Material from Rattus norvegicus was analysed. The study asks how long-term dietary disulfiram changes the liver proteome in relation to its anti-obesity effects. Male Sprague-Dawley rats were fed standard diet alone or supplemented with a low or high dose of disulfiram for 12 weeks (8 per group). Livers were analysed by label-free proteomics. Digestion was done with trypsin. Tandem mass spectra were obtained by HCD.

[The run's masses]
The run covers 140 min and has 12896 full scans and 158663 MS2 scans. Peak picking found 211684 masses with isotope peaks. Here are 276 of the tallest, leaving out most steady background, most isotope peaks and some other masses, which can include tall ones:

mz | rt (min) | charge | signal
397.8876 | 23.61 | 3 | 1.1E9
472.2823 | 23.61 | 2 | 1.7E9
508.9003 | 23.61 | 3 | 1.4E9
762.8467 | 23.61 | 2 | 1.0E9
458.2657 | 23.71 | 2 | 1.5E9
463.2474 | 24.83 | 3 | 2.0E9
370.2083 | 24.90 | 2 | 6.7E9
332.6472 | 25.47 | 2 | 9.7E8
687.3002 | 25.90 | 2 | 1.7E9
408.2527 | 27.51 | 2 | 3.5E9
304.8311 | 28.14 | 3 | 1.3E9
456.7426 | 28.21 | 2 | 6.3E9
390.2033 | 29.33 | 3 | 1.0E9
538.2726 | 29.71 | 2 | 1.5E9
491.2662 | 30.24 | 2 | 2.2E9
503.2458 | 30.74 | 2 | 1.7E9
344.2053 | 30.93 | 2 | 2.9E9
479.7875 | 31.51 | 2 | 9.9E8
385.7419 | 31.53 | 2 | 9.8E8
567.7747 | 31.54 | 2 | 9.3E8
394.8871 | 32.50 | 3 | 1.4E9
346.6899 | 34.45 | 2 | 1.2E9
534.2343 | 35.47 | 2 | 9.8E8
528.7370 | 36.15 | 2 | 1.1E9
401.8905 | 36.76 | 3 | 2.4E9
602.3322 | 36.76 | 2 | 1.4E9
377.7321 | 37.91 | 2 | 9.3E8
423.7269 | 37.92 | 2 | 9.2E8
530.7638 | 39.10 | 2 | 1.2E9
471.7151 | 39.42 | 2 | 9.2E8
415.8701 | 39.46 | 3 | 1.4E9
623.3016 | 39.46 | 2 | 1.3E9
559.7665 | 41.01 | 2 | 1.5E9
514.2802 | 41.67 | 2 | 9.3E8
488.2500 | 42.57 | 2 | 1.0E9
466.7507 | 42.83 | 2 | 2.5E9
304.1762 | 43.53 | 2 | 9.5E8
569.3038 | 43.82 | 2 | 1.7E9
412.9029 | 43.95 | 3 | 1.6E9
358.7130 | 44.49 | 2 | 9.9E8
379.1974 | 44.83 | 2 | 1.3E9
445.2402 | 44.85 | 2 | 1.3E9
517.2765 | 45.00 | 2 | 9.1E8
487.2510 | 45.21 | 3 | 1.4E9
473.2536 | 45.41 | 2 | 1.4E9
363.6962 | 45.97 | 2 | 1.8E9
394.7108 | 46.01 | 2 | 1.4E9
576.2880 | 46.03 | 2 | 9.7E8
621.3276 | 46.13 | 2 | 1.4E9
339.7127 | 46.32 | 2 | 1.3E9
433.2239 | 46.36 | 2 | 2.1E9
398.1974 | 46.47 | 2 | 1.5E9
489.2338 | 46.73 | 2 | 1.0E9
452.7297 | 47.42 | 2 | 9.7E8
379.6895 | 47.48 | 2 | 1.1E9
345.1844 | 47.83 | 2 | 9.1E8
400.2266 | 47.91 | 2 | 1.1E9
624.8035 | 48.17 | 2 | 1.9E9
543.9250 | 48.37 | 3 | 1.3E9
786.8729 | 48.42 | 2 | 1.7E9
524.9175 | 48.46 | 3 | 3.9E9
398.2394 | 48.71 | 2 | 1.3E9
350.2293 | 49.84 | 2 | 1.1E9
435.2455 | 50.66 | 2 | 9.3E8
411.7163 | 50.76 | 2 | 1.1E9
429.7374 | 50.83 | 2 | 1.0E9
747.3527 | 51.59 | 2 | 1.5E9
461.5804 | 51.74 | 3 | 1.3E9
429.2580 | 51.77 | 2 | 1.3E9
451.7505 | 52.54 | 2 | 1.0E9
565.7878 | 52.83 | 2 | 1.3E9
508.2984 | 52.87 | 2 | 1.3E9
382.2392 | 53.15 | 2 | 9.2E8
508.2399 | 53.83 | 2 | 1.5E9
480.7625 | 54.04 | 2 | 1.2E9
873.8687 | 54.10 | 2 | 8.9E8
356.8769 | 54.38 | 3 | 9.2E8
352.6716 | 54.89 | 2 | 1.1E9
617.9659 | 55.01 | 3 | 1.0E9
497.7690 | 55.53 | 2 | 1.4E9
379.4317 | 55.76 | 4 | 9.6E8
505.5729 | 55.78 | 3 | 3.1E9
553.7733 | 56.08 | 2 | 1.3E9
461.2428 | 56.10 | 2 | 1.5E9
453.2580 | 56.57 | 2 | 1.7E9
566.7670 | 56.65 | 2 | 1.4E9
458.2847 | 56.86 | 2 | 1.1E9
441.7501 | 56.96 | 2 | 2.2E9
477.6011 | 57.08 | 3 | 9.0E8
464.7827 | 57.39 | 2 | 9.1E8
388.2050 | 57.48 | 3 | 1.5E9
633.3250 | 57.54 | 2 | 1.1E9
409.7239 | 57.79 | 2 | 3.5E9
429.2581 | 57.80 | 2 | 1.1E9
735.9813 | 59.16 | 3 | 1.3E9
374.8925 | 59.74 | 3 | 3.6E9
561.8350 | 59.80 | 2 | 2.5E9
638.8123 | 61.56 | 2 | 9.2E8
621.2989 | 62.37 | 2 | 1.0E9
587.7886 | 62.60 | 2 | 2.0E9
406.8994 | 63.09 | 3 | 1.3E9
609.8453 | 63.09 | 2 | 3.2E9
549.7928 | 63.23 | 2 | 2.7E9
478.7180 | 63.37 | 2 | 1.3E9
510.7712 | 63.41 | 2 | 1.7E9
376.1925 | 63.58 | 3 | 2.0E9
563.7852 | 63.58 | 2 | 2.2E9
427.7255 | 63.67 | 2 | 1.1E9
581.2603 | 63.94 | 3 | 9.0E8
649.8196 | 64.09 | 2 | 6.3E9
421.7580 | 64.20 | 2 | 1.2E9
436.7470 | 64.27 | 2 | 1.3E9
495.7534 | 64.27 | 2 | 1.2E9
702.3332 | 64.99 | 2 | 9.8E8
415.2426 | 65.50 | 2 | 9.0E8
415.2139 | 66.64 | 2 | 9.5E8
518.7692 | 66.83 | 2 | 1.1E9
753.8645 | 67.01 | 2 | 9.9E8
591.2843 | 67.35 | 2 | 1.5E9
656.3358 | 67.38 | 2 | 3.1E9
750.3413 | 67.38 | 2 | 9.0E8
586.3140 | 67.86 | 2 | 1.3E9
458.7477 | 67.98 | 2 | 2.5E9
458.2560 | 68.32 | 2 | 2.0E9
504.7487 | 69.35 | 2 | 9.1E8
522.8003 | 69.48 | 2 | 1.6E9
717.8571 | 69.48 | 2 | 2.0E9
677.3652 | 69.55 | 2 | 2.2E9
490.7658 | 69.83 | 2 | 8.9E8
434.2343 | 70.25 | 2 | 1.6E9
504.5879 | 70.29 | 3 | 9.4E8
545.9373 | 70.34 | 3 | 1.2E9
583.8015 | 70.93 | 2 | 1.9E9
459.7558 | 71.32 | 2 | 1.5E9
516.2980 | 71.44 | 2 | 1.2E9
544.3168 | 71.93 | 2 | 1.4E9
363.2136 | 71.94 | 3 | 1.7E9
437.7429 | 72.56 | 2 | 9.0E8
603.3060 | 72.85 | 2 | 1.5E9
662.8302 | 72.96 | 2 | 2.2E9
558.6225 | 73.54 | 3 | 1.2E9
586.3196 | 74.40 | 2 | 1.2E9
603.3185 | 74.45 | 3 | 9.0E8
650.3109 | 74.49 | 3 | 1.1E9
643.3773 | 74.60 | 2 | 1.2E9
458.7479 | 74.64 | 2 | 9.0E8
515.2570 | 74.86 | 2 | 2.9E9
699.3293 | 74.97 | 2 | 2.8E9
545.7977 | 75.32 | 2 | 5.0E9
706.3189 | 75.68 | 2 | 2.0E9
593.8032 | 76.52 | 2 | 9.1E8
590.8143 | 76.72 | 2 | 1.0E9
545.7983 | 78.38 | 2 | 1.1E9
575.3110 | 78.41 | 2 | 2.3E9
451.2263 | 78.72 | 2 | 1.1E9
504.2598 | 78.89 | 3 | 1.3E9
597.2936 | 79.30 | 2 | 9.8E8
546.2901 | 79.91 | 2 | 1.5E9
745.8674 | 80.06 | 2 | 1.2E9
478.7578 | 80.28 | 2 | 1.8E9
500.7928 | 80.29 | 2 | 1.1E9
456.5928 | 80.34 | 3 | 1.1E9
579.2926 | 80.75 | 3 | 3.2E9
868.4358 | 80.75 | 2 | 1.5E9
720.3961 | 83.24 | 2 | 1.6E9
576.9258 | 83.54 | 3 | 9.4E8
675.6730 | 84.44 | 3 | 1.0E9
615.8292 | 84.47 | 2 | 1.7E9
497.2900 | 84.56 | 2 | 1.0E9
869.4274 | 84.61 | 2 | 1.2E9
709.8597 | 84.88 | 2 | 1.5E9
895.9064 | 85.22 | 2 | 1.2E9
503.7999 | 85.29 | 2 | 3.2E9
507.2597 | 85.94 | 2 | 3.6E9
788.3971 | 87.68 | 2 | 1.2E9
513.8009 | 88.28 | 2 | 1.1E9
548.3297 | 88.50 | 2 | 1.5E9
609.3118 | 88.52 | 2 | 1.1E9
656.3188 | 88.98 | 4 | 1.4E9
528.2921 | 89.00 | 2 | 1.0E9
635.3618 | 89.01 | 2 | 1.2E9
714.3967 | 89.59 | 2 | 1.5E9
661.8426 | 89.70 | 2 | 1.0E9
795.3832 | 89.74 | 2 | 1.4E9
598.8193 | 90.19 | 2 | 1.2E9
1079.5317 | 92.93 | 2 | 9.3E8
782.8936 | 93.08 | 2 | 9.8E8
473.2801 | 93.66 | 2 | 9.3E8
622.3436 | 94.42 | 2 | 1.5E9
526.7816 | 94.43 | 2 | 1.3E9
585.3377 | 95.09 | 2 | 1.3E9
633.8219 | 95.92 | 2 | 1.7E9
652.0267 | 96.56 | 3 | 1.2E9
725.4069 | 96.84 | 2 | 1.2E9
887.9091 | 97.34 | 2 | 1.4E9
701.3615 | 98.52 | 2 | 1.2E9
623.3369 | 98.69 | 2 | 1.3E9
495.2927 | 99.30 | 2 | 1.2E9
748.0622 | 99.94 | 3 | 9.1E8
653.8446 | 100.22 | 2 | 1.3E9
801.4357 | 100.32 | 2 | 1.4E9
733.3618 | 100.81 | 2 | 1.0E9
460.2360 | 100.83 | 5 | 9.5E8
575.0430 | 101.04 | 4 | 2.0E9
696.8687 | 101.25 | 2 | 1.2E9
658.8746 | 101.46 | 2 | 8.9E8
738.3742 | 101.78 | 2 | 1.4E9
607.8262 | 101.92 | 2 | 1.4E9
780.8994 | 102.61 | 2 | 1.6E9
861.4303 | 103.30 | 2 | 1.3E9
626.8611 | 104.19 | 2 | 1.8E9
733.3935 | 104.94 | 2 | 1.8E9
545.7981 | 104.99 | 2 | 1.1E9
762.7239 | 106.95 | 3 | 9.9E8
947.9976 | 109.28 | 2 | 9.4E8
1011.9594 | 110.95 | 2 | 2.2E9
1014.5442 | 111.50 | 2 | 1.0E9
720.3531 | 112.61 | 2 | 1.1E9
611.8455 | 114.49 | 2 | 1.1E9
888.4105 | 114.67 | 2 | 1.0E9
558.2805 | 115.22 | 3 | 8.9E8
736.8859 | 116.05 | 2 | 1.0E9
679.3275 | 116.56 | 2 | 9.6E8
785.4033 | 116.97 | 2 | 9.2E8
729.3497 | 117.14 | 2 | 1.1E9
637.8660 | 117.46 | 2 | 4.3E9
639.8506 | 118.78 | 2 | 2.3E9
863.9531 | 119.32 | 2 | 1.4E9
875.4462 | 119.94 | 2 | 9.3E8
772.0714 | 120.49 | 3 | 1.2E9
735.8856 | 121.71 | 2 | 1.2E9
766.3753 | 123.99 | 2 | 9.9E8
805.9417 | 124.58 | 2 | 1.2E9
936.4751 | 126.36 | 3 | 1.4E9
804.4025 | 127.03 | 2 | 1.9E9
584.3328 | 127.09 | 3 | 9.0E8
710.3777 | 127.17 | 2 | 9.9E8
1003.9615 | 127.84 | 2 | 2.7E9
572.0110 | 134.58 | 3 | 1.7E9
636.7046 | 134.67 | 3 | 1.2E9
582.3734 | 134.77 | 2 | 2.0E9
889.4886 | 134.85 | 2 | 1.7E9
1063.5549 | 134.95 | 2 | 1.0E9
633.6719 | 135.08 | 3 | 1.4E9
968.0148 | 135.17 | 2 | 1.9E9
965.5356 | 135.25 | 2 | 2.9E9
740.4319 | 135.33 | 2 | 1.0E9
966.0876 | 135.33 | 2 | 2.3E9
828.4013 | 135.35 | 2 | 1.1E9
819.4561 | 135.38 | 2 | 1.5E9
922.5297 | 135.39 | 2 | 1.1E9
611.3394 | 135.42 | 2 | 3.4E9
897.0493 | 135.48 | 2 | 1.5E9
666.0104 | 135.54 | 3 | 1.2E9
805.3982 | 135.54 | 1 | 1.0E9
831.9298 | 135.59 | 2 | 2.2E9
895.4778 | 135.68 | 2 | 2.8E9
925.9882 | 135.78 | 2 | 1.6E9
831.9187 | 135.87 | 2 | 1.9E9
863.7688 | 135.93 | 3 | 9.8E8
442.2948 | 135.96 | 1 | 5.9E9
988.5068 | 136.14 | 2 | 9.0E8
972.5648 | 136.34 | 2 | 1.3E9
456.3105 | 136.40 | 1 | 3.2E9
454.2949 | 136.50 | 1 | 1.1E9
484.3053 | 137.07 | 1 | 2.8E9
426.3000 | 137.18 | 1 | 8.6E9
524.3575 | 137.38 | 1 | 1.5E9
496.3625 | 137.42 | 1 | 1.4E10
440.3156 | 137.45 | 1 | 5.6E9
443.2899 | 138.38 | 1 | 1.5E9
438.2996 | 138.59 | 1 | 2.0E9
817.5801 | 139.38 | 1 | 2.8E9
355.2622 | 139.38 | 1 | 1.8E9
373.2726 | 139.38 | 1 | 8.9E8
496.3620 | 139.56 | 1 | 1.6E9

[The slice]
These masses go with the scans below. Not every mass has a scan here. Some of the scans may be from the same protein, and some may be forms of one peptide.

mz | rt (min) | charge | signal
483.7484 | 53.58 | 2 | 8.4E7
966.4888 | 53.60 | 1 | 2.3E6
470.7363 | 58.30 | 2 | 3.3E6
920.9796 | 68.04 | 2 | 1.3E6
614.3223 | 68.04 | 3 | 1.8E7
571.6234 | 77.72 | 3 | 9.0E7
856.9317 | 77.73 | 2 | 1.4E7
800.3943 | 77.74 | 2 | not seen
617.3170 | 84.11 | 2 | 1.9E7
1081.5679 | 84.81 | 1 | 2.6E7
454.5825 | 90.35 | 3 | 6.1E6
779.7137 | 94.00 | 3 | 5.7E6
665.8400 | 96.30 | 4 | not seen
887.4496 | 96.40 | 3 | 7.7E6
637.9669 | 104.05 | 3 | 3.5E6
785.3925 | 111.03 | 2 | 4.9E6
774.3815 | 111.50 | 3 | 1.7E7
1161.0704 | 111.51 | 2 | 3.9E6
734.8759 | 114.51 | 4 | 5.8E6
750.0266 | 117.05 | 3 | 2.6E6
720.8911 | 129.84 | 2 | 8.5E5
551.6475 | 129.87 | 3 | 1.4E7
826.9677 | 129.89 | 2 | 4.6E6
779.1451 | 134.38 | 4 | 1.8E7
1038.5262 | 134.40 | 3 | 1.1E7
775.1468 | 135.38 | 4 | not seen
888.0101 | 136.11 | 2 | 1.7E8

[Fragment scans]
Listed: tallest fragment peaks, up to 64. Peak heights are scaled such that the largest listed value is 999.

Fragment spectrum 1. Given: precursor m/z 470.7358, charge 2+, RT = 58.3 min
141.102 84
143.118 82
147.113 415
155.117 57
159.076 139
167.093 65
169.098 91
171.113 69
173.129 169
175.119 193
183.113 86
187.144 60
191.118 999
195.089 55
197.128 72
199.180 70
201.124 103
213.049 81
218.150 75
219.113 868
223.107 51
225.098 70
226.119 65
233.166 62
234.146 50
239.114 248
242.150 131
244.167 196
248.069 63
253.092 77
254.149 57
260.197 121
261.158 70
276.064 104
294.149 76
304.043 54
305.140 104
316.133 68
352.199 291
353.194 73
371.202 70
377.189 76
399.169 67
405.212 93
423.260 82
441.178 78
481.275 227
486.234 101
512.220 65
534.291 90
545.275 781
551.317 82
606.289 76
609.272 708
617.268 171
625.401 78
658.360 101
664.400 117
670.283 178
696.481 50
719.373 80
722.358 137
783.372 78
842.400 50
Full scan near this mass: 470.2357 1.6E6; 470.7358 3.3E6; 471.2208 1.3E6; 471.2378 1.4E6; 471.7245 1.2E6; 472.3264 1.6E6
Best match: AFLPAM[Oxidation]M[Oxidation]K 0.99
Interpreted peaks: {"147.113": "y1", "191.118": "a2", "219.113": "b2", "294.149": "y2", "305.140": "y5++", "316.133": "int PAM[Oxidation]", "512.220": "y4", "545.275": "y5-CH4SO", "609.272": "y5", "658.360": "y6-CH4SO", "722.358": "y6"}

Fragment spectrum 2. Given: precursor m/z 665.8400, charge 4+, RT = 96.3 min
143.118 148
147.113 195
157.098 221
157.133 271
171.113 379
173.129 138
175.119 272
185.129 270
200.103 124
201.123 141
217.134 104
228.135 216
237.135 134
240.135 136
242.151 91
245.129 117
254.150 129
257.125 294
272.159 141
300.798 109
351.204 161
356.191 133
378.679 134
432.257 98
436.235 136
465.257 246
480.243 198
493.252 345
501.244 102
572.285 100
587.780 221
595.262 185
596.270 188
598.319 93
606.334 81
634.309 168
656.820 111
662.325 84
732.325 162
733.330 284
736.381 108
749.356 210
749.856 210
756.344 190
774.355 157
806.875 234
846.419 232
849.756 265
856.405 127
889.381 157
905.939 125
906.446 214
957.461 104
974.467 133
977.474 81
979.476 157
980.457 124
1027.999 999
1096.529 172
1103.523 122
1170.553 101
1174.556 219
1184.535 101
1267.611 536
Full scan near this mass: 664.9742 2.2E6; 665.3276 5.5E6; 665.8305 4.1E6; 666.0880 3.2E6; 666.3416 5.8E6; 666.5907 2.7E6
Best match: LGAQVHPFVVDC[Carbamidomethyl]SQREEIYSAVR 0.99
Interpreted peaks: {"143.118": "a2", "171.113": "b2", "175.119": "y1", "242.151": "b3", "257.125": "int GAQ", "356.191": "int GAQV", "432.257": "y4", "501.244": "int SQRE", "606.334": "b6", "662.325": "b12++", "749.356": "y12++", "749.856": "y12++ M+1", "806.875": "y13++", "849.756": "y22+++", "856.405": "y14++", "905.939": "y15++", "906.446": "y15++ M+1", "979.476": "y16++", "1027.999": "y17++", "1096.529": "y18++"}

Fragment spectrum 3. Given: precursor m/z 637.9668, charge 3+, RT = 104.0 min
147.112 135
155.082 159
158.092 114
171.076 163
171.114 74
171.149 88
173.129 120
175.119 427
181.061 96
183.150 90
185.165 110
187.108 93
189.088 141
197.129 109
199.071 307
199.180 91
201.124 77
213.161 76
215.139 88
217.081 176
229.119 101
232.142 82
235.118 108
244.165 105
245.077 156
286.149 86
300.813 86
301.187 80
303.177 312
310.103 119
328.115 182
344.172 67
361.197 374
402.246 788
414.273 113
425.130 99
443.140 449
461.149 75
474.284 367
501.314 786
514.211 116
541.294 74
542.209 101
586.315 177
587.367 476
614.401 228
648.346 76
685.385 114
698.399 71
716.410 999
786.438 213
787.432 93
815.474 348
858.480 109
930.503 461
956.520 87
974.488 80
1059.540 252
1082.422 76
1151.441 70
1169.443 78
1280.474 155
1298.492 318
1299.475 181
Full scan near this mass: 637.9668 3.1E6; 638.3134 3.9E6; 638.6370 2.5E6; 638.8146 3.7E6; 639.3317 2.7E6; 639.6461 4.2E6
Best match: N[Deamidated]SYPHFYDGSEIVVAGR 0.98
Interpreted peaks: {"158.092": "y1-NH3", "175.119": "y1", "232.142": "y2", "286.149": "y3-NH3", "303.177": "y3", "402.246": "y4", "501.314": "y5", "614.401": "y6", "1082.422": "b9", "1151.441": "b10-H2O", "1169.443": "b10", "1280.474": "b11-H2O", "1298.492": "b11"}

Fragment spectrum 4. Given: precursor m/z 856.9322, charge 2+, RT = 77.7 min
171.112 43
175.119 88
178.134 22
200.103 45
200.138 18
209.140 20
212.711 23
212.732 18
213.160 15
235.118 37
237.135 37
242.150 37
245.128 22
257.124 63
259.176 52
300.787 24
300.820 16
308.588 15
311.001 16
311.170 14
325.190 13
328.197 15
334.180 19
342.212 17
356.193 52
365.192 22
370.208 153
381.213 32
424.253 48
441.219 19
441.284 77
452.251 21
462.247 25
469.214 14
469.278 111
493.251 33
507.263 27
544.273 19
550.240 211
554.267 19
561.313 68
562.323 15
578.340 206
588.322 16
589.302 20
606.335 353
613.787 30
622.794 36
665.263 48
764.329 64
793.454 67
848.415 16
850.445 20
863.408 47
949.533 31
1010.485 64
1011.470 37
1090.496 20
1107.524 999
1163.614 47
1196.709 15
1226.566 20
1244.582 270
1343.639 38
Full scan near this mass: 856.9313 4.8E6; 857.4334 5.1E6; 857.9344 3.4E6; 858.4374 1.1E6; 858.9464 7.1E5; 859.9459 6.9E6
Relative to scan 2, this peptide measures about 947.48 Da lighter. Recurring here: scan 2's b2, b3, b6 and y1. Shifted by that mass, divided by the ion's charge: scan 2's y17++ to 554.267 (y9++ here), y18++ to 622.794 (y10++ here).
Best match: LGAQVHPFVVDC[Carbamidomethyl]SQR 0.99
Interpreted peaks: {"171.112": "b2", "175.119": "y1", "200.103": "int AQ", "209.140": "int VH-CO", "235.118": "int HP", "237.135": "int VH", "242.150": "b3", "245.128": "int PF", "257.124": "int GAQ", "342.212": "a4", "356.193": "int GAQV", "365.192": "int QVH", "370.208": "b4", "441.284": "a5", "452.251": "b5-NH3", "462.247": "int QVHP", "469.278": "b5", "550.240": "y4", "554.267": "y9++", "578.340": "a6", "588.322": "b6-H2O", "589.302": "b6-NH3", "606.335": "b6", "613.787": "y10-H2O++", "622.794": "y10++", "665.263": "y5", "764.329": "y6", "848.415": "p-NH3++", "850.445": "b8", "863.408": "y7", "949.533": "b9", "1010.485": "y8", "1090.496": "y9-NH3", "1107.524": "y9", "1163.614": "b11", "1226.566": "y10-H2O", "1244.582": "y10", "1343.639": "y11"}

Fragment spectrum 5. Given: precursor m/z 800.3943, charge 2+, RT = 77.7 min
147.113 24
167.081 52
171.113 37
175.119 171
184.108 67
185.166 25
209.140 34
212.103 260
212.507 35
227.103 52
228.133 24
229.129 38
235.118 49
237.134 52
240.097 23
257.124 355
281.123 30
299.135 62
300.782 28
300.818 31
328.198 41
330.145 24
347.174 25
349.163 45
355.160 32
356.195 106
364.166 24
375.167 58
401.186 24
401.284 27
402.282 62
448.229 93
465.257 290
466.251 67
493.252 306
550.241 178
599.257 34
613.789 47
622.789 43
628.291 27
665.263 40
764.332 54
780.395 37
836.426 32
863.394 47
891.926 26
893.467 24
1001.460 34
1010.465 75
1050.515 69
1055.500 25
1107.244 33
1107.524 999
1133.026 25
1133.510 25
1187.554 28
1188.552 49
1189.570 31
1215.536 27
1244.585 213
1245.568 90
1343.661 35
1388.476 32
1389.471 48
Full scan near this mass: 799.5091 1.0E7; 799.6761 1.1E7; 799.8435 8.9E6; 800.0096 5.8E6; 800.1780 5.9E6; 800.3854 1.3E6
Against scan 4, this peptide measures about 113.08 Da lighter. Recurring here: scan 4's y5, y6, y7, y8, y9, y10, y10++ and y11. Shifted by that mass: scan 4's b5 to 356.195 (b4 here), b6 to 493.252 (b5 here).
Best match: GAQVHPFVVDC[Carbamidomethyl]SQR 0.90
Interpreted peaks: {"175.119": "y1", "209.140": "int VH-CO", "228.133": "int QV", "229.129": "a3", "235.118": "int HP", "237.134": "int VH", "240.097": "b3-NH3", "257.124": "b3", "328.198": "a4", "356.195": "b4", "465.257": "a5", "493.252": "b5", "550.241": "y4", "613.789": "y10-H2O++", "622.789": "y10++", "665.263": "y5", "764.332": "y6", "836.426": "b8", "863.394": "y7", "1010.465": "y8", "1107.524": "y9", "1244.585": "y10", "1343.661": "y11"}

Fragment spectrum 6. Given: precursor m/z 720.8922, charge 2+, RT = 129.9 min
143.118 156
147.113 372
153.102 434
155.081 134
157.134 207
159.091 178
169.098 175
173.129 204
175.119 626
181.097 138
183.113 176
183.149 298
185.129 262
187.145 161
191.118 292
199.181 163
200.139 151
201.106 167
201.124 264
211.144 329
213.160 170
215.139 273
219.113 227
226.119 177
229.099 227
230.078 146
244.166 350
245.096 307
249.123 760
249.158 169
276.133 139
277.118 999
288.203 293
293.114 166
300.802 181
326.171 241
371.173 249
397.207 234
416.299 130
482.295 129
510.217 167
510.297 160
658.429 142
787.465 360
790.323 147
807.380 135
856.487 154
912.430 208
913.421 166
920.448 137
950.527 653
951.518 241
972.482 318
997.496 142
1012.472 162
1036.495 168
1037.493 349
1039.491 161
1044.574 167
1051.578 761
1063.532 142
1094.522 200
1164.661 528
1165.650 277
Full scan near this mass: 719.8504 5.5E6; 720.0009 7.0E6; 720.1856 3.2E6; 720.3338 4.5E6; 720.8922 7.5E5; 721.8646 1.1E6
Best match: FELTYEELLKR 0.99
Interpreted peaks: {"175.119": "y1", "249.123": "a2", "277.118": "b2", "416.299": "y3", "658.429": "y5", "787.465": "y6", "950.527": "y7", "1051.578": "y8", "1164.661": "y9"}

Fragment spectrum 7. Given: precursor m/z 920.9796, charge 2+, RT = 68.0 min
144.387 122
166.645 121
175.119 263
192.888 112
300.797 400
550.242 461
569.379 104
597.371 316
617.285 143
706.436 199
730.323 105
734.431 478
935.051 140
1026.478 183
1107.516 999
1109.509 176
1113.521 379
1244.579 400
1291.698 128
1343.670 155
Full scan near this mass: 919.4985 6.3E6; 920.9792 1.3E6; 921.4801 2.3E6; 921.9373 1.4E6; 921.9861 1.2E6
Relative to scan 4, the neutral mass is about 128.09 Da heavier. Recurring here: that scan's y1, y4, y9 and y10. Shifted by that mass: that scan's b5 to 597.371 (b6 here), b6 to 734.431 (b7 here), b11 to 1291.698 (b12 here).
Best match: KLGAQVHPFVVDC[Carbamidomethyl]SQR 0.90
Interpreted peaks: {"175.119": "y1", "550.242": "y4", "569.379": "a6", "597.371": "b6", "706.436": "a7", "734.431": "b7", "1107.516": "y9", "1244.579": "y10", "1291.698": "b12", "1343.670": "y11"}

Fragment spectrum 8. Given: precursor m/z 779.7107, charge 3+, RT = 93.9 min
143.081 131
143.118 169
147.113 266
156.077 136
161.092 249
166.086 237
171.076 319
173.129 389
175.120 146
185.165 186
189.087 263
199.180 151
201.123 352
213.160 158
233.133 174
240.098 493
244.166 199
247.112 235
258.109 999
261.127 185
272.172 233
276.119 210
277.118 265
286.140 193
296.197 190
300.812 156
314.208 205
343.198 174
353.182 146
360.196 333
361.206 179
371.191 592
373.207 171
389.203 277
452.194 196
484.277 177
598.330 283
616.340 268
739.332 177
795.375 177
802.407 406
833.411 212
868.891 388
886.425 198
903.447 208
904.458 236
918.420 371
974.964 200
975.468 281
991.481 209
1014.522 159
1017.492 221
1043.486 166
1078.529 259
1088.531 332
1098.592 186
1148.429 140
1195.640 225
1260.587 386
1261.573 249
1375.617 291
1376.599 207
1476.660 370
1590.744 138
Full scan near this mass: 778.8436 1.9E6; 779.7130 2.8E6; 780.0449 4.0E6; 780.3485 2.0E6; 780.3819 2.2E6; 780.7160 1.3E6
Best match: STSILVM[Oxidation]LTDGDANTGESRPEK 0.99
Interpreted peaks: {"147.113": "y1", "161.092": "a2", "171.076": "b2-H2O", "173.129": "int SI-CO", "185.165": "int LV-CO", "189.087": "b2", "201.123": "int SI", "213.160": "int LV", "233.133": "int M[Oxidation]L-CO", "247.112": "int VM[Oxidation]", "258.109": "b3-H2O", "261.127": "int M[Oxidation]L", "276.119": "b3", "296.197": "int SIL-H2O", "314.208": "int SIL", "360.196": "int LVM[Oxidation]", "361.206": "a4", "371.191": "b4-H2O", "373.207": "y3", "389.203": "b4", "484.277": "b5-H2O", "598.330": "y5-H2O", "616.340": "y5", "795.375": "y15++", "802.407": "y7", "868.891": "y16++", "886.425": "y8-NH3", "903.447": "y8", "904.458": "y8 M+1", "918.420": "y17++", "974.964": "y18++", "975.468": "y18++ M+1", "1017.492": "y9", "1088.531": "y10", "1260.587": "y12", "1375.617": "y13", "1476.660": "y14"}

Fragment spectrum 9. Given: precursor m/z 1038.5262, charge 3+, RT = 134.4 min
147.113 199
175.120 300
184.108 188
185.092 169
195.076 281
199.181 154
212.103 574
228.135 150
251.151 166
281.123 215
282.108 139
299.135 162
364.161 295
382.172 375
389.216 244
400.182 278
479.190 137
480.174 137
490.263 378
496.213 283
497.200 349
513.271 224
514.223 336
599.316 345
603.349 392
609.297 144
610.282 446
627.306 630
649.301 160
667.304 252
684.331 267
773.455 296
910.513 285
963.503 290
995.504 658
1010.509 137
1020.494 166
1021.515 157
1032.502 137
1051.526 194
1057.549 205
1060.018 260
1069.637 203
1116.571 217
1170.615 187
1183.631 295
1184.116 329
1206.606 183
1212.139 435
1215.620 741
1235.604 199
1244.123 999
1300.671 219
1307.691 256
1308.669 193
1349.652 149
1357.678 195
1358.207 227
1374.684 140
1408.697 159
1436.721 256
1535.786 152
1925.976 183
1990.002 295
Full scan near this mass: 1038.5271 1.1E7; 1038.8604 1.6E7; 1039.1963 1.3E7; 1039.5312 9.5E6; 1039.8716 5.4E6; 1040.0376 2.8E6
Best match: NPSTNLGPTLEPEEVVEHLM[Oxidation]HGILTNQK 0.99
Interpreted peaks: {"147.113": "y1", "184.108": "a2", "185.092": "int PS", "195.076": "b2-NH3", "212.103": "b2", "228.135": "int NL", "251.151": "int HL", "281.123": "b3-H2O", "282.108": "b3-NH3", "299.135": "b3", "382.172": "b4-H2O", "389.216": "y3", "400.182": "b4", "490.263": "y4", "496.213": "b5-H2O", "497.200": "b5-NH3", "514.223": "b5", "599.316": "a6", "603.349": "y5", "609.297": "b6-H2O", "610.282": "b6-NH3", "627.306": "b6", "667.304": "b7-NH3", "684.331": "b7", "773.455": "y7", "910.513": "y8", "995.504": "b10", "1020.494": "b19-NH3++", "1032.502": "p-H2O+++", "1051.526": "y18-NH3++", "1057.549": "y9", "1060.018": "y18++", "1116.571": "y19++", "1170.615": "y10", "1206.606": "y21-H2O++", "1212.139": "y22-CH4SO++", "1215.620": "y21++", "1235.604": "y22-NH3++", "1244.123": "y22++", "1300.671": "y23++", "1307.691": "y11", "1357.678": "y24++", "1436.721": "y12", "1535.786": "y13", "1990.002": "y17"}

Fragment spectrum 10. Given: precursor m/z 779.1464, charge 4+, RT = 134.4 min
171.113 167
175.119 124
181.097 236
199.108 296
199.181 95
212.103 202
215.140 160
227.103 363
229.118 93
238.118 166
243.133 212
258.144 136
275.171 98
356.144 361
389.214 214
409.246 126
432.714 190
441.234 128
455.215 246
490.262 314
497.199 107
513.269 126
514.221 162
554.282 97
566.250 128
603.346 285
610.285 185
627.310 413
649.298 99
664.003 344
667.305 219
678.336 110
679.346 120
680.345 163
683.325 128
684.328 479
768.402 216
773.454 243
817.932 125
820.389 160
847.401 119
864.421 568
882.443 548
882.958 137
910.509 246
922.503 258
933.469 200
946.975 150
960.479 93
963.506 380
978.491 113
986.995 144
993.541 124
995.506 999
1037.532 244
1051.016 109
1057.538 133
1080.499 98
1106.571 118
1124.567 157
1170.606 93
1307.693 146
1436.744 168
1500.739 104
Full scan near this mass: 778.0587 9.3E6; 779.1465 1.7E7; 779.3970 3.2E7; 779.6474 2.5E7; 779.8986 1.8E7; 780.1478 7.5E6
The same neutral mass as scan 9, at another charge and at about the same time. Shared peaks include that scan's y3, y4, y5, y7, y8, y9, y11 and y12.
Best match: NPSTNLGPTLEPEEVVEHLM[Oxidation]HGILTNQK 0.98
Interpreted peaks: {"171.113": "int LG", "181.097": "int PT-H2O", "199.108": "int PT", "212.103": "b2", "215.140": "int TL", "227.103": "int EP", "229.118": "int EV", "243.133": "int LE", "258.144": "y2-NH3", "275.171": "y2", "356.144": "int EPE", "389.214": "y3", "441.234": "int PTLE", "455.215": "int PEEV", "490.262": "y4", "497.199": "b5-NH3", "513.269": "int PSTNL", "514.221": "b5", "554.282": "int PEEVV", "603.346": "y5", "610.285": "b6-NH3", "627.310": "b6", "664.003": "y17+++", "667.305": "b7-NH3", "683.325": "int PEEVVE", "684.328": "b7", "768.402": "y13++", "773.454": "y7", "817.932": "y14++", "864.421": "b9-H2O", "882.443": "b9", "910.509": "y8", "946.975": "y16++", "978.491": "b10-NH3", "986.995": "y17-NH3++", "993.541": "y9-CH4SO", "995.506": "b10", "1051.016": "y18-H2O++", "1057.538": "y9", "1124.567": "b11", "1307.693": "y11", "1436.744": "y12"}

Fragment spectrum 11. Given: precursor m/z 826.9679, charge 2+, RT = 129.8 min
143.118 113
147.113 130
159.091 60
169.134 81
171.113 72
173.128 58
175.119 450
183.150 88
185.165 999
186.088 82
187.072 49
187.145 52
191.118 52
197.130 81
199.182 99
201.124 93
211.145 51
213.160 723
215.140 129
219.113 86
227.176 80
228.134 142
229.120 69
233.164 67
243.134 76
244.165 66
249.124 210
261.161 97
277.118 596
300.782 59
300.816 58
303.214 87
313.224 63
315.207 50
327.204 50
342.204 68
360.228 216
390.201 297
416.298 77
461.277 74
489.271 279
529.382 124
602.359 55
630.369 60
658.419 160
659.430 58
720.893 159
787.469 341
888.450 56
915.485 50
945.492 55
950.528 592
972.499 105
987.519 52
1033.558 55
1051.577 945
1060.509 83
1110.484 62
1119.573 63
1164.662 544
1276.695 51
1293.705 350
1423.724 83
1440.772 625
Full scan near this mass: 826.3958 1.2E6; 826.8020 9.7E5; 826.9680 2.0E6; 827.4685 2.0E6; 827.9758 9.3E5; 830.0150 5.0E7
Compared with scan 6, the neutral mass is about 212.15 Da heavier. The peaks in common include that scan's y1, y3, y5, y6, y7, y8 and y9. Shifted by that mass: scan 6's b2 to 489.271 (b4 here).
Best match: VIFELTYEELLKR 0.99
Interpreted peaks: {"175.119": "y1", "185.165": "a2", "187.145": "int LT-CO", "197.130": "int LT-H2O", "199.182": "int LL-CO", "213.160": "b2", "215.140": "int LT", "227.176": "int LL", "233.164": "int IF-CO", "243.134": "int EL", "249.124": "int FE-CO", "261.161": "int IF", "277.118": "int FE", "303.214": "y2", "360.228": "b3", "390.201": "int IFE", "416.298": "y3", "461.277": "a4", "489.271": "b4", "529.382": "y4", "602.359": "b5", "658.419": "y5", "720.893": "y11++", "787.469": "y6", "950.528": "y7", "1033.558": "y8-H2O", "1051.577": "y8", "1164.662": "y9", "1293.705": "y10", "1440.772": "y11"}

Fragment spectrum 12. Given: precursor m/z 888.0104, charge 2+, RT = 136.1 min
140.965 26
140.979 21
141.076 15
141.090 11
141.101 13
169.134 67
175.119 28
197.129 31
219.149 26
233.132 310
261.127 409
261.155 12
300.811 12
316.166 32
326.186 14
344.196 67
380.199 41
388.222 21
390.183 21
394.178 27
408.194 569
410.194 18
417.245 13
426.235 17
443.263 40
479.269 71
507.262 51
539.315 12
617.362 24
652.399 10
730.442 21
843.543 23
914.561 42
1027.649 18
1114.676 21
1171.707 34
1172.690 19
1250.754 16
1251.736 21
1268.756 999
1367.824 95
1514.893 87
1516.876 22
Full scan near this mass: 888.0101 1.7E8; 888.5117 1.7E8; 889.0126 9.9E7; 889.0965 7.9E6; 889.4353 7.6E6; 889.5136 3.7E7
Best match: M[Oxidation]IFVPGSIALLTVLER 0.99
Interpreted peaks: {"175.119": "y1", "197.129": "b2-CH4SO", "233.132": "a2", "261.127": "b2", "344.196": "b3-CH4SO", "380.199": "a3", "390.183": "b3-H2O", "408.194": "b3", "417.245": "y3", "426.235": "int PGSIA", "443.263": "b4-CH4SO", "479.269": "a4", "507.262": "b4", "539.315": "int PGSIAL", "617.362": "y5", "730.442": "y6", "914.561": "y8", "1027.649": "y9", "1114.676": "y10", "1171.707": "y11", "1250.754": "y12-H2O", "1251.736": "y12-NH3", "1268.756": "y12", "1367.824": "y13", "1514.893": "y14"}

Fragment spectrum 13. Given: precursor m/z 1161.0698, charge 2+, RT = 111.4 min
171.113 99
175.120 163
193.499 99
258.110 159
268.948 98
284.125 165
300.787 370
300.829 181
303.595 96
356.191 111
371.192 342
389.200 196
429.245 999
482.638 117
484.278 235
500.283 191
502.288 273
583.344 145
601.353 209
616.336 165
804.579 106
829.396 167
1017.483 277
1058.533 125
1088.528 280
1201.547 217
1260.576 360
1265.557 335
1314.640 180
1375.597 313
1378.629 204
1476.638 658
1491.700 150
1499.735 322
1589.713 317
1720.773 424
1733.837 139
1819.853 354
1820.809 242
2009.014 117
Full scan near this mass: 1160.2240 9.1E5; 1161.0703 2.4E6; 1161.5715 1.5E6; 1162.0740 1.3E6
Relative to scan 8, this peptide measures about 15.99 Da lighter. Recurring here: that scan's b4, y5, y9, y10, y12, y13 and y14.
Best match: STSILVMLTDGDANTGESRPEK 0.90
Interpreted peaks: {"258.110": "b3-H2O", "371.192": "b4-H2O", "389.200": "b4", "484.278": "b5-H2O", "502.288": "b5", "583.344": "b6-H2O", "601.353": "b6", "616.336": "y5", "1017.483": "y9", "1088.528": "y10", "1260.576": "y12", "1375.597": "y13", "1476.638": "y14", "1589.713": "y15", "1720.773": "y16", "1819.853": "y17"}

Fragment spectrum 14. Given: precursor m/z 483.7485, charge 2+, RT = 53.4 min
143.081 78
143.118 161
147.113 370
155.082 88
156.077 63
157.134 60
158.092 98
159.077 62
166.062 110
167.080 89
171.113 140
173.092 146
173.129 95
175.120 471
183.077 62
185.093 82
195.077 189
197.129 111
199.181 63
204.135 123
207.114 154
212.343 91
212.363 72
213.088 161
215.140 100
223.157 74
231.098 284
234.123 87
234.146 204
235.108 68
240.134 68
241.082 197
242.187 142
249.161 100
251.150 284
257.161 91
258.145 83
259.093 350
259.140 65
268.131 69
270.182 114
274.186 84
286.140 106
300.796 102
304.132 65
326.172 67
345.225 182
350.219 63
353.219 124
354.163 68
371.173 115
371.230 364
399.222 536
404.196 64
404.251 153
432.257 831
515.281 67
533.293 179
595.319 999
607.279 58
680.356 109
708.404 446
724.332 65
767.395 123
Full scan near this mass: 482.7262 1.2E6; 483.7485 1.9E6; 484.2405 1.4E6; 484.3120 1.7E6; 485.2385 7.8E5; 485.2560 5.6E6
Best match: EEIYSAVR 0.99
Interpreted peaks: {"158.092": "y1-NH3", "175.120": "y1", "231.098": "a2", "240.134": "int SAV-H2O", "241.082": "b2-H2O", "257.161": "y2-NH3", "258.145": "int SAV", "259.093": "b2", "274.186": "y2", "345.225": "y3", "354.163": "b3-H2O", "432.257": "y4", "595.319": "y5", "708.404": "y6"}

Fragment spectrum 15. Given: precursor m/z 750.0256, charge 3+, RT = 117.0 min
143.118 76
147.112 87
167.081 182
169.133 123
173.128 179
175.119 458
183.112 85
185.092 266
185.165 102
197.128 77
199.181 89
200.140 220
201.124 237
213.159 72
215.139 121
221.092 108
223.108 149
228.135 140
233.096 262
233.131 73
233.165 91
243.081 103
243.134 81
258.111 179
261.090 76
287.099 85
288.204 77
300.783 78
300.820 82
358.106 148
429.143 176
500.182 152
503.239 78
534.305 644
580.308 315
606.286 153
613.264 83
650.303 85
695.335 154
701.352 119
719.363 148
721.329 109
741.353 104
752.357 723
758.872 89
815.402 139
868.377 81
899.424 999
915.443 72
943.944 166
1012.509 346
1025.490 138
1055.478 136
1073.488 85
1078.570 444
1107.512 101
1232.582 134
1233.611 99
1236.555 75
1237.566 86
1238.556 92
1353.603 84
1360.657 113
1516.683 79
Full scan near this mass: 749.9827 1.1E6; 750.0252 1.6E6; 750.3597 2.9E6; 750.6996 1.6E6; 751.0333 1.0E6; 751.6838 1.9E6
Best match: EMDAALKEQGYIFGDYIER 0.99
Interpreted peaks: {"175.119": "y1", "215.139": "int IE-CO", "221.092": "int GY", "233.096": "a2", "243.081": "b2-H2O", "243.134": "int IE", "261.090": "b2", "358.106": "b3-H2O", "429.143": "b4-H2O", "500.182": "b5-H2O", "580.308": "y4", "613.264": "b6-H2O", "695.335": "y5", "741.353": "b7-H2O", "752.357": "y6", "899.424": "y7", "1012.509": "y8", "1055.478": "b10-H2O", "1073.488": "b10", "1232.582": "y10", "1236.555": "b11", "1237.566": "b11 M+1", "1360.657": "y11"}

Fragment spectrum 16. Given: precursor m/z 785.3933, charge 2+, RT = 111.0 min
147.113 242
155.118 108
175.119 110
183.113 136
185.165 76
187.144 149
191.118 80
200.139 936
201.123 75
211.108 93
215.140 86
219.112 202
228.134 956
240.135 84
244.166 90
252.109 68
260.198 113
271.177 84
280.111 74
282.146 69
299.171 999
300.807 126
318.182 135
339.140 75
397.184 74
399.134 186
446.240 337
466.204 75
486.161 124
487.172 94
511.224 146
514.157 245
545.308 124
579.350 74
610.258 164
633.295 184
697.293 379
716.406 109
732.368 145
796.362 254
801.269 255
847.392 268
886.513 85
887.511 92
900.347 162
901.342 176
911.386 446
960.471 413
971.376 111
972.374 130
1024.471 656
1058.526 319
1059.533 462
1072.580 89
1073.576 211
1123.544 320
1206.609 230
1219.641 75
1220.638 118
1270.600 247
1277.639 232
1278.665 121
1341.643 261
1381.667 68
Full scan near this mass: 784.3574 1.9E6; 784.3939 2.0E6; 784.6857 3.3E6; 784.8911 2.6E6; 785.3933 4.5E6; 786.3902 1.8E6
Best match: NIAFVIDVSGSM[Oxidation]SGR as its M+1 isotope 0.99
Interpreted peaks: {"175.119": "y1", "191.118": "int AF-CO", "200.139": "a2", "211.108": "b2-NH3", "219.112": "int AF", "228.134": "b2", "271.177": "a3", "282.146": "b3-NH3", "299.171": "b3", "318.182": "int AFV", "446.240": "b4", "466.204": "y4", "545.308": "b5", "610.258": "y6", "633.295": "y7-CH4SO", "697.293": "y7", "732.368": "y8-CH4SO", "796.362": "y8", "847.392": "y9-CH4SO", "911.386": "y9", "960.471": "y10-CH4SO", "1024.471": "y10", "1123.544": "y11", "1206.609": "y12-CH4SO", "1270.600": "y12", "1277.639": "y13-CH4SO", "1341.643": "y13"}

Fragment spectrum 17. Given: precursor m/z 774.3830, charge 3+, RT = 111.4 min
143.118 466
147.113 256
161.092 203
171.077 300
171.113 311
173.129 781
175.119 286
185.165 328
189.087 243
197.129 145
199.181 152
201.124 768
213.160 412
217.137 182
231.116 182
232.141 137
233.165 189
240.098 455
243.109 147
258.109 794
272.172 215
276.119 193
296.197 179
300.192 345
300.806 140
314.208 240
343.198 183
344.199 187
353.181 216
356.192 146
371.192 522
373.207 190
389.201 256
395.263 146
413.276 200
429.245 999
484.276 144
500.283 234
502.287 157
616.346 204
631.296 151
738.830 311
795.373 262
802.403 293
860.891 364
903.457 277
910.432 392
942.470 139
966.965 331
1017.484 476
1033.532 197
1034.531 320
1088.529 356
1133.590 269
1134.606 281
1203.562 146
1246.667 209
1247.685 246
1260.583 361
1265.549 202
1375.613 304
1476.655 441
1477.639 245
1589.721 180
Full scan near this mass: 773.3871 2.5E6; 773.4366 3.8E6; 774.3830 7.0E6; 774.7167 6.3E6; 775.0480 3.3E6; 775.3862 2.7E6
The same neutral mass as scan 13, at another charge and at about the same time. Recurring here: scan 13's b5, y5, y9, y10, y12, y13, y14 and y15.
Best match: STSILVMLTDGDANTGESRPEK 0.99
Interpreted peaks: {"147.113": "y1", "161.092": "a2", "171.077": "b2-H2O", "173.129": "int SI-CO", "185.165": "int LV-CO", "189.087": "b2", "201.124": "int SI", "213.160": "int LV", "231.116": "int VM", "258.109": "b3-H2O", "276.119": "b3", "296.197": "int SIL-H2O", "314.208": "int SIL", "344.199": "int LVM", "371.192": "b4-H2O", "373.207": "y3", "389.201": "b4", "413.276": "int SILV", "484.276": "b5-H2O", "502.287": "b5", "616.346": "y5", "738.830": "y14++", "795.373": "y15++", "802.403": "y7", "860.891": "y16++", "903.457": "y8", "910.432": "y17++", "966.965": "y18++", "1017.484": "y9", "1088.529": "y10", "1203.562": "y11", "1260.583": "y12", "1375.613": "y13", "1476.655": "y14", "1589.721": "y15"}

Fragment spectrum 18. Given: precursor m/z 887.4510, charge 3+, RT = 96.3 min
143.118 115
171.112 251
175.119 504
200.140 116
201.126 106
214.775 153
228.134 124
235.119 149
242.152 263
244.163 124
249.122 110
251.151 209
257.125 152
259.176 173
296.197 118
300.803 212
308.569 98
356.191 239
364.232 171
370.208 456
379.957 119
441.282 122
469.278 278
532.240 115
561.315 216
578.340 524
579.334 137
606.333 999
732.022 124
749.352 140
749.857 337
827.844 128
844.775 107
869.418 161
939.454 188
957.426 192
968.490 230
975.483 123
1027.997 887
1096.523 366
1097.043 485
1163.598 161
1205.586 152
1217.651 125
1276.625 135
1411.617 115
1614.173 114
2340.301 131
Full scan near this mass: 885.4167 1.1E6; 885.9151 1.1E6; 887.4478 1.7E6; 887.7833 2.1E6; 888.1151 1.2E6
Same neutral mass as scan 2, in a different charge state and at about the same time. Recurring here: scan 2's b2, b3, b6, y1, y12++, y17++ and y18++.
Best match: LGAQVHPFVVDC[Carbamidomethyl]SQREEIYSAVR 0.90
Interpreted peaks: {"143.118": "a2", "171.112": "b2", "175.119": "y1", "200.140": "int QV-CO", "228.134": "int QV", "235.119": "int HP", "242.152": "b3", "257.125": "int GAQ", "356.191": "int GAQV", "370.208": "b4", "441.282": "a5", "469.278": "b5", "578.340": "a6", "606.333": "b6", "749.352": "y12++", "1027.997": "y17++", "1096.523": "y18++", "1163.598": "b11"}

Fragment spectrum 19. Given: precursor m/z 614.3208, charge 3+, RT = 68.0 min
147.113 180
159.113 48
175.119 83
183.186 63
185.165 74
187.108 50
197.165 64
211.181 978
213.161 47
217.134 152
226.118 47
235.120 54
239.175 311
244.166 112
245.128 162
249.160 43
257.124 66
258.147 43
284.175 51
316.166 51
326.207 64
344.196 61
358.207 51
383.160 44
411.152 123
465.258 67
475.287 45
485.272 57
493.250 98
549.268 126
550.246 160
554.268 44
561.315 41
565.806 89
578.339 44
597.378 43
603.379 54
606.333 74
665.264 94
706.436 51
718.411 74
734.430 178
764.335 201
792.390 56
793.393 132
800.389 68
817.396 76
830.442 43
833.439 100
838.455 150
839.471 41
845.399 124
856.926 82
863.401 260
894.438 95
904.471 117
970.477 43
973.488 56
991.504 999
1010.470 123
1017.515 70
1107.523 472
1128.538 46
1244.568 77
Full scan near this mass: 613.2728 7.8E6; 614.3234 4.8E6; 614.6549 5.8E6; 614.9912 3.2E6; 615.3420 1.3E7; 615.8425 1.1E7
Same neutral mass as scan 7, in a different charge state and at about the same time. Shared peaks include that scan's b6, b7, y1, y4, y9 and y10.
Best match: KLGAQVHPFVVDC[Carbamidomethyl]SQR 0.99
Interpreted peaks: {"175.119": "y1", "257.124": "int GAQ", "344.196": "int PFV", "550.246": "y4", "554.268": "y9++", "597.378": "b6", "665.264": "y5", "706.436": "a7", "734.430": "b7", "764.335": "y6", "800.389": "y14++", "845.399": "y7-H2O", "856.926": "y15++", "863.401": "y7", "1010.470": "y8", "1107.523": "y9", "1244.568": "y10"}

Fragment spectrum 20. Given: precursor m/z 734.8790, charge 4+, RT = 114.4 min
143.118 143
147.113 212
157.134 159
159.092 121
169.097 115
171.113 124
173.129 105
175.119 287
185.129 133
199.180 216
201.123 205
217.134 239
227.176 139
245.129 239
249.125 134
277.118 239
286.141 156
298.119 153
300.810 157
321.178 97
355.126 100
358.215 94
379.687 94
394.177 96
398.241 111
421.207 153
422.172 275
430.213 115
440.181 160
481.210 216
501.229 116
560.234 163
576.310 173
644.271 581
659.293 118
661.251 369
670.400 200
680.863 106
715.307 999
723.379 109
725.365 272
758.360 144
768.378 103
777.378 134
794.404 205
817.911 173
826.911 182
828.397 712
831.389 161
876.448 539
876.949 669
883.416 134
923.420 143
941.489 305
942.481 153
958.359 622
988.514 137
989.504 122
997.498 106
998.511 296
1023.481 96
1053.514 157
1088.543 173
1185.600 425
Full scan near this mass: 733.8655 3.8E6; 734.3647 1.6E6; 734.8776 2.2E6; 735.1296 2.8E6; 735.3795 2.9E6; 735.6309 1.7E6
Best match: NNHGHVVTVASAAGHTVVPFLLAYC[Carbamidomethyl]SSK 0.99
Interpreted peaks: {"143.118": "int VA-CO", "147.113": "y1", "157.134": "int LA-CO", "171.113": "int VA", "173.129": "int VT-CO", "185.129": "int LA", "199.180": "int LL-CO", "201.123": "int VT", "217.134": "int PF-CO", "227.176": "int LL", "245.129": "int PF", "321.178": "y3", "358.215": "int PFL", "379.687": "b7++", "421.207": "b8-H2O++", "430.213": "b8++", "481.210": "y4", "560.234": "b5", "644.271": "y5", "659.293": "b6", "715.307": "y6", "758.360": "b7", "768.378": "b16-H2O++", "777.378": "b16++", "817.911": "b17-H2O++", "826.911": "b17++", "828.397": "y7", "876.448": "b18++", "876.949": "b18++ M+1", "941.489": "y8", "989.504": "b20-H2O++", "998.511": "b20++", "1088.543": "y9", "1185.600": "y10"}

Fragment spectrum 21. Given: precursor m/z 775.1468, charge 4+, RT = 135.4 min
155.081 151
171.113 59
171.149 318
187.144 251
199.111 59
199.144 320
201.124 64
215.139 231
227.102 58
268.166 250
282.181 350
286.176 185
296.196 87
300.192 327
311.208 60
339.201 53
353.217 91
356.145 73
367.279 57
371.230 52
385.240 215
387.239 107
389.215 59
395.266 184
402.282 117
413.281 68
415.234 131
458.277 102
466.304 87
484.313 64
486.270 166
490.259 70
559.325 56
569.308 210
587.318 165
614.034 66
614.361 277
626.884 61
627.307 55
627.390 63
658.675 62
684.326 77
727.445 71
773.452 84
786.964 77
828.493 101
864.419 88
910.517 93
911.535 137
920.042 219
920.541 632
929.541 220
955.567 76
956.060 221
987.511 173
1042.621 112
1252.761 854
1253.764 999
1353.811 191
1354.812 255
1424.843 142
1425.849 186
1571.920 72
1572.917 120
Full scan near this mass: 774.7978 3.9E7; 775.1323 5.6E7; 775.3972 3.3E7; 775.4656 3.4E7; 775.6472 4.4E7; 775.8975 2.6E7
Compared with scan 10, this peptide measures about 16.00 Da lighter. The peaks in common include scan 10's b6, b7, y3, y4, y7 and y8. Shifted by that mass, divided by the ion's charge: that scan's y17+++ to 658.675.
Best match: NPSTNLGPTLEPEEVVEHLMHGILTNQK 0.90
Interpreted peaks: {"389.215": "y3", "490.259": "y4", "569.308": "y10-NH3++", "627.307": "b6", "658.675": "y17+++", "684.326": "b7", "773.452": "y7", "864.419": "b9-H2O", "910.517": "y8", "987.511": "y17++"}
Apparently also in the isolation window: VVTIAPGLFATPLLTTLPDKVR (3+), giving b2 199.144, b3 300.192, y3 402.282, b5 484.313, y5 614.361, y6 727.445, y7 828.493, y8 929.541, y9 1042.621, y11 1252.761, y12 1353.811, y13 1424.843, y14 1571.920

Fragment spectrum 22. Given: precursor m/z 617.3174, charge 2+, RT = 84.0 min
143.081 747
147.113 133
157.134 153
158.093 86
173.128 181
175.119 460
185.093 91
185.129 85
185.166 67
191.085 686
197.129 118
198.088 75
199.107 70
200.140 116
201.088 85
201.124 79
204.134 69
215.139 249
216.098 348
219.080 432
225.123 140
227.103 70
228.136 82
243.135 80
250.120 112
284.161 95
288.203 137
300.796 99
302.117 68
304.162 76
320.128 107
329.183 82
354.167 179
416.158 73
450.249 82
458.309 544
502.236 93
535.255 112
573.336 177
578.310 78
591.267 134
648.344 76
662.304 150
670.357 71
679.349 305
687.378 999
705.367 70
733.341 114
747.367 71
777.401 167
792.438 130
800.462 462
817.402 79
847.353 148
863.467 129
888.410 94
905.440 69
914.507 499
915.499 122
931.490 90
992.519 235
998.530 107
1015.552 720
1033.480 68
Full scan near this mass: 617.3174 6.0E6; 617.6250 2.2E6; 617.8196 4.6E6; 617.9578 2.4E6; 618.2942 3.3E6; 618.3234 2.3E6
Best match: SMTNINDGLLR 0.99
Interpreted peaks: {"158.093": "y1-NH3", "175.119": "y1", "191.085": "a2", "198.088": "int TN-H2O", "200.140": "int NI-CO", "216.098": "int TN", "219.080": "b2", "228.136": "int NI", "288.203": "y2", "302.117": "b3-H2O", "320.128": "b3", "329.183": "int TNI", "416.158": "b4-H2O", "458.309": "y4", "573.336": "y5", "670.357": "y6-NH3", "687.378": "y6", "800.462": "y7", "914.507": "y8", "998.530": "y9-NH3", "1015.552": "y9"}

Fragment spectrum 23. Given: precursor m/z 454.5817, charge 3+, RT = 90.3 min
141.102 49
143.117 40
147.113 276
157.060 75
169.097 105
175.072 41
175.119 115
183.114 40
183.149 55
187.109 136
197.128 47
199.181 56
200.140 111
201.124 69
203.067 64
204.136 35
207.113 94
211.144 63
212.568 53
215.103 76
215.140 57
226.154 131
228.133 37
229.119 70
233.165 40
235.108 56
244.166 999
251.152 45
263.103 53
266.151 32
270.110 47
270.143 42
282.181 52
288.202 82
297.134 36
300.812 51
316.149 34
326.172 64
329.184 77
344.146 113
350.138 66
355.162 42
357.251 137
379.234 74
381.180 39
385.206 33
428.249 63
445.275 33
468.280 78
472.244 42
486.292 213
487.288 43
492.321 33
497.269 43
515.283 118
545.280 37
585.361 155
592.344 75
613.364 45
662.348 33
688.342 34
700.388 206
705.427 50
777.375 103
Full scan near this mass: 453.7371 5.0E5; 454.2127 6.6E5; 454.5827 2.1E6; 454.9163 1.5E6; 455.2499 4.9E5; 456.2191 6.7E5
Best match: AKEVSFDVELPK 0.99
Interpreted peaks: {"147.113": "y1", "169.097": "int VS-H2O", "183.114": "b2-NH3", "183.149": "int LP-CO", "187.109": "int VS", "200.140": "b2", "201.124": "int EV-CO", "207.113": "int SF-CO", "211.144": "int LP", "215.103": "int DV", "226.154": "y2-H2O", "229.119": "int EV", "235.108": "int SF", "244.166": "y2", "263.103": "int FD", "329.184": "b3", "344.146": "int DVE", "357.251": "y3", "428.249": "b4", "468.280": "y4-H2O", "486.292": "y4", "487.288": "a5", "497.269": "b5-H2O", "515.283": "b5", "585.361": "y5", "662.348": "b6", "700.388": "y6", "777.375": "b7"}
Apparently also in the isolation window: SDLFNALK (2+), giving b2 203.067, b3 316.149, y4 445.275, y5 592.344, y6 705.427

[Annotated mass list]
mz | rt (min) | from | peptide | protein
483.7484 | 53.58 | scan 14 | EEIYSAVR | Hsd17b11
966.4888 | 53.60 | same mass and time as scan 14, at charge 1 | EEIYSAVR | Hsd17b11
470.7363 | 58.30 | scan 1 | AFLPAM[Oxidation]M[Oxidation]K | Hsd17b11
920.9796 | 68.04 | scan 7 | KLGAQVHPFVVDC[Carbamidomethyl]SQR | Hsd17b11
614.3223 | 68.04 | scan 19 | KLGAQVHPFVVDC[Carbamidomethyl]SQR | Hsd17b11
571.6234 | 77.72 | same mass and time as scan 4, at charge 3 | LGAQVHPFVVDC[Carbamidomethyl]SQR | Hsd17b11
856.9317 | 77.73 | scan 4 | LGAQVHPFVVDC[Carbamidomethyl]SQR | Hsd17b11
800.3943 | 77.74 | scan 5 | GAQVHPFVVDC[Carbamidomethyl]SQR | Hsd17b11
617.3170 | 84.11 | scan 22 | SMTNINDGLLR | Itih3
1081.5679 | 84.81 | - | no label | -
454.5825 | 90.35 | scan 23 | AKEVSFDVELPK | Itih3
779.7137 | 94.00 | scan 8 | STSILVM[Oxidation]LTDGDANTGESRPEK | Itih3
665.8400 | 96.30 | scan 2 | LGAQVHPFVVDC[Carbamidomethyl]SQREEIYSAVR | Hsd17b11
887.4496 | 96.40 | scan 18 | LGAQVHPFVVDC[Carbamidomethyl]SQREEIYSAVR | Hsd17b11
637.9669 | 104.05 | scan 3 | N[Deamidated]SYPHFYDGSEIVVAGR | Itih3
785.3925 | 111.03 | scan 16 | NIAFVIDVSGSM[Oxidation]SGR as its M+1 isotope | Itih3
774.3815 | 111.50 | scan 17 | STSILVMLTDGDANTGESRPEK | Itih3
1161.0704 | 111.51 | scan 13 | STSILVMLTDGDANTGESRPEK | Itih3
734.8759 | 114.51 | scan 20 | NNHGHVVTVASAAGHTVVPFLLAYC[Carbamidomethyl]SSK | Hsd17b11
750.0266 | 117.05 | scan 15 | EMDAALKEQGYIFGDYIER | Itih3
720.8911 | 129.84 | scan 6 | FELTYEELLKR | Itih3
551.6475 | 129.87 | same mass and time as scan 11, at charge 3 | VIFELTYEELLKR | Itih3
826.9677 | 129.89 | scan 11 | VIFELTYEELLKR | Itih3
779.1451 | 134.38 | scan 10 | NPSTNLGPTLEPEEVVEHLM[Oxidation]HGILTNQK | Hsd17b11
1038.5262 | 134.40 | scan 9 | NPSTNLGPTLEPEEVVEHLM[Oxidation]HGILTNQK | Hsd17b11
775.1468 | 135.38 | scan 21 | NPSTNLGPTLEPEEVVEHLMHGILTNQK | Hsd17b11
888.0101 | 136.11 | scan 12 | M[Oxidation]IFVPGSIALLTVLER | Hsd17b11

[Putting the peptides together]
- Scans 1, 2, 4, 5, 7, 9, 10, 12, 14, 18, 19, 20 and 21: 9 peptides of Estradiol 17-beta-dehydrogenase 11 (Hsd17b11, Q6AYS8). These scans cover residues 82-105, 154-189 and 228-271 of its 298 residues.
- Scans 3, 6, 8, 11, 13, 15, 16, 17, 22 and 23: 8 peptides of Inter-alpha-trypsin inhibitor heavy chain H3 (Itih3, Q63416). These scans cover residues 74-85, 150-162, 284-298, 358-368, 386-407, 490-506 and 538-556 of its 887 residues.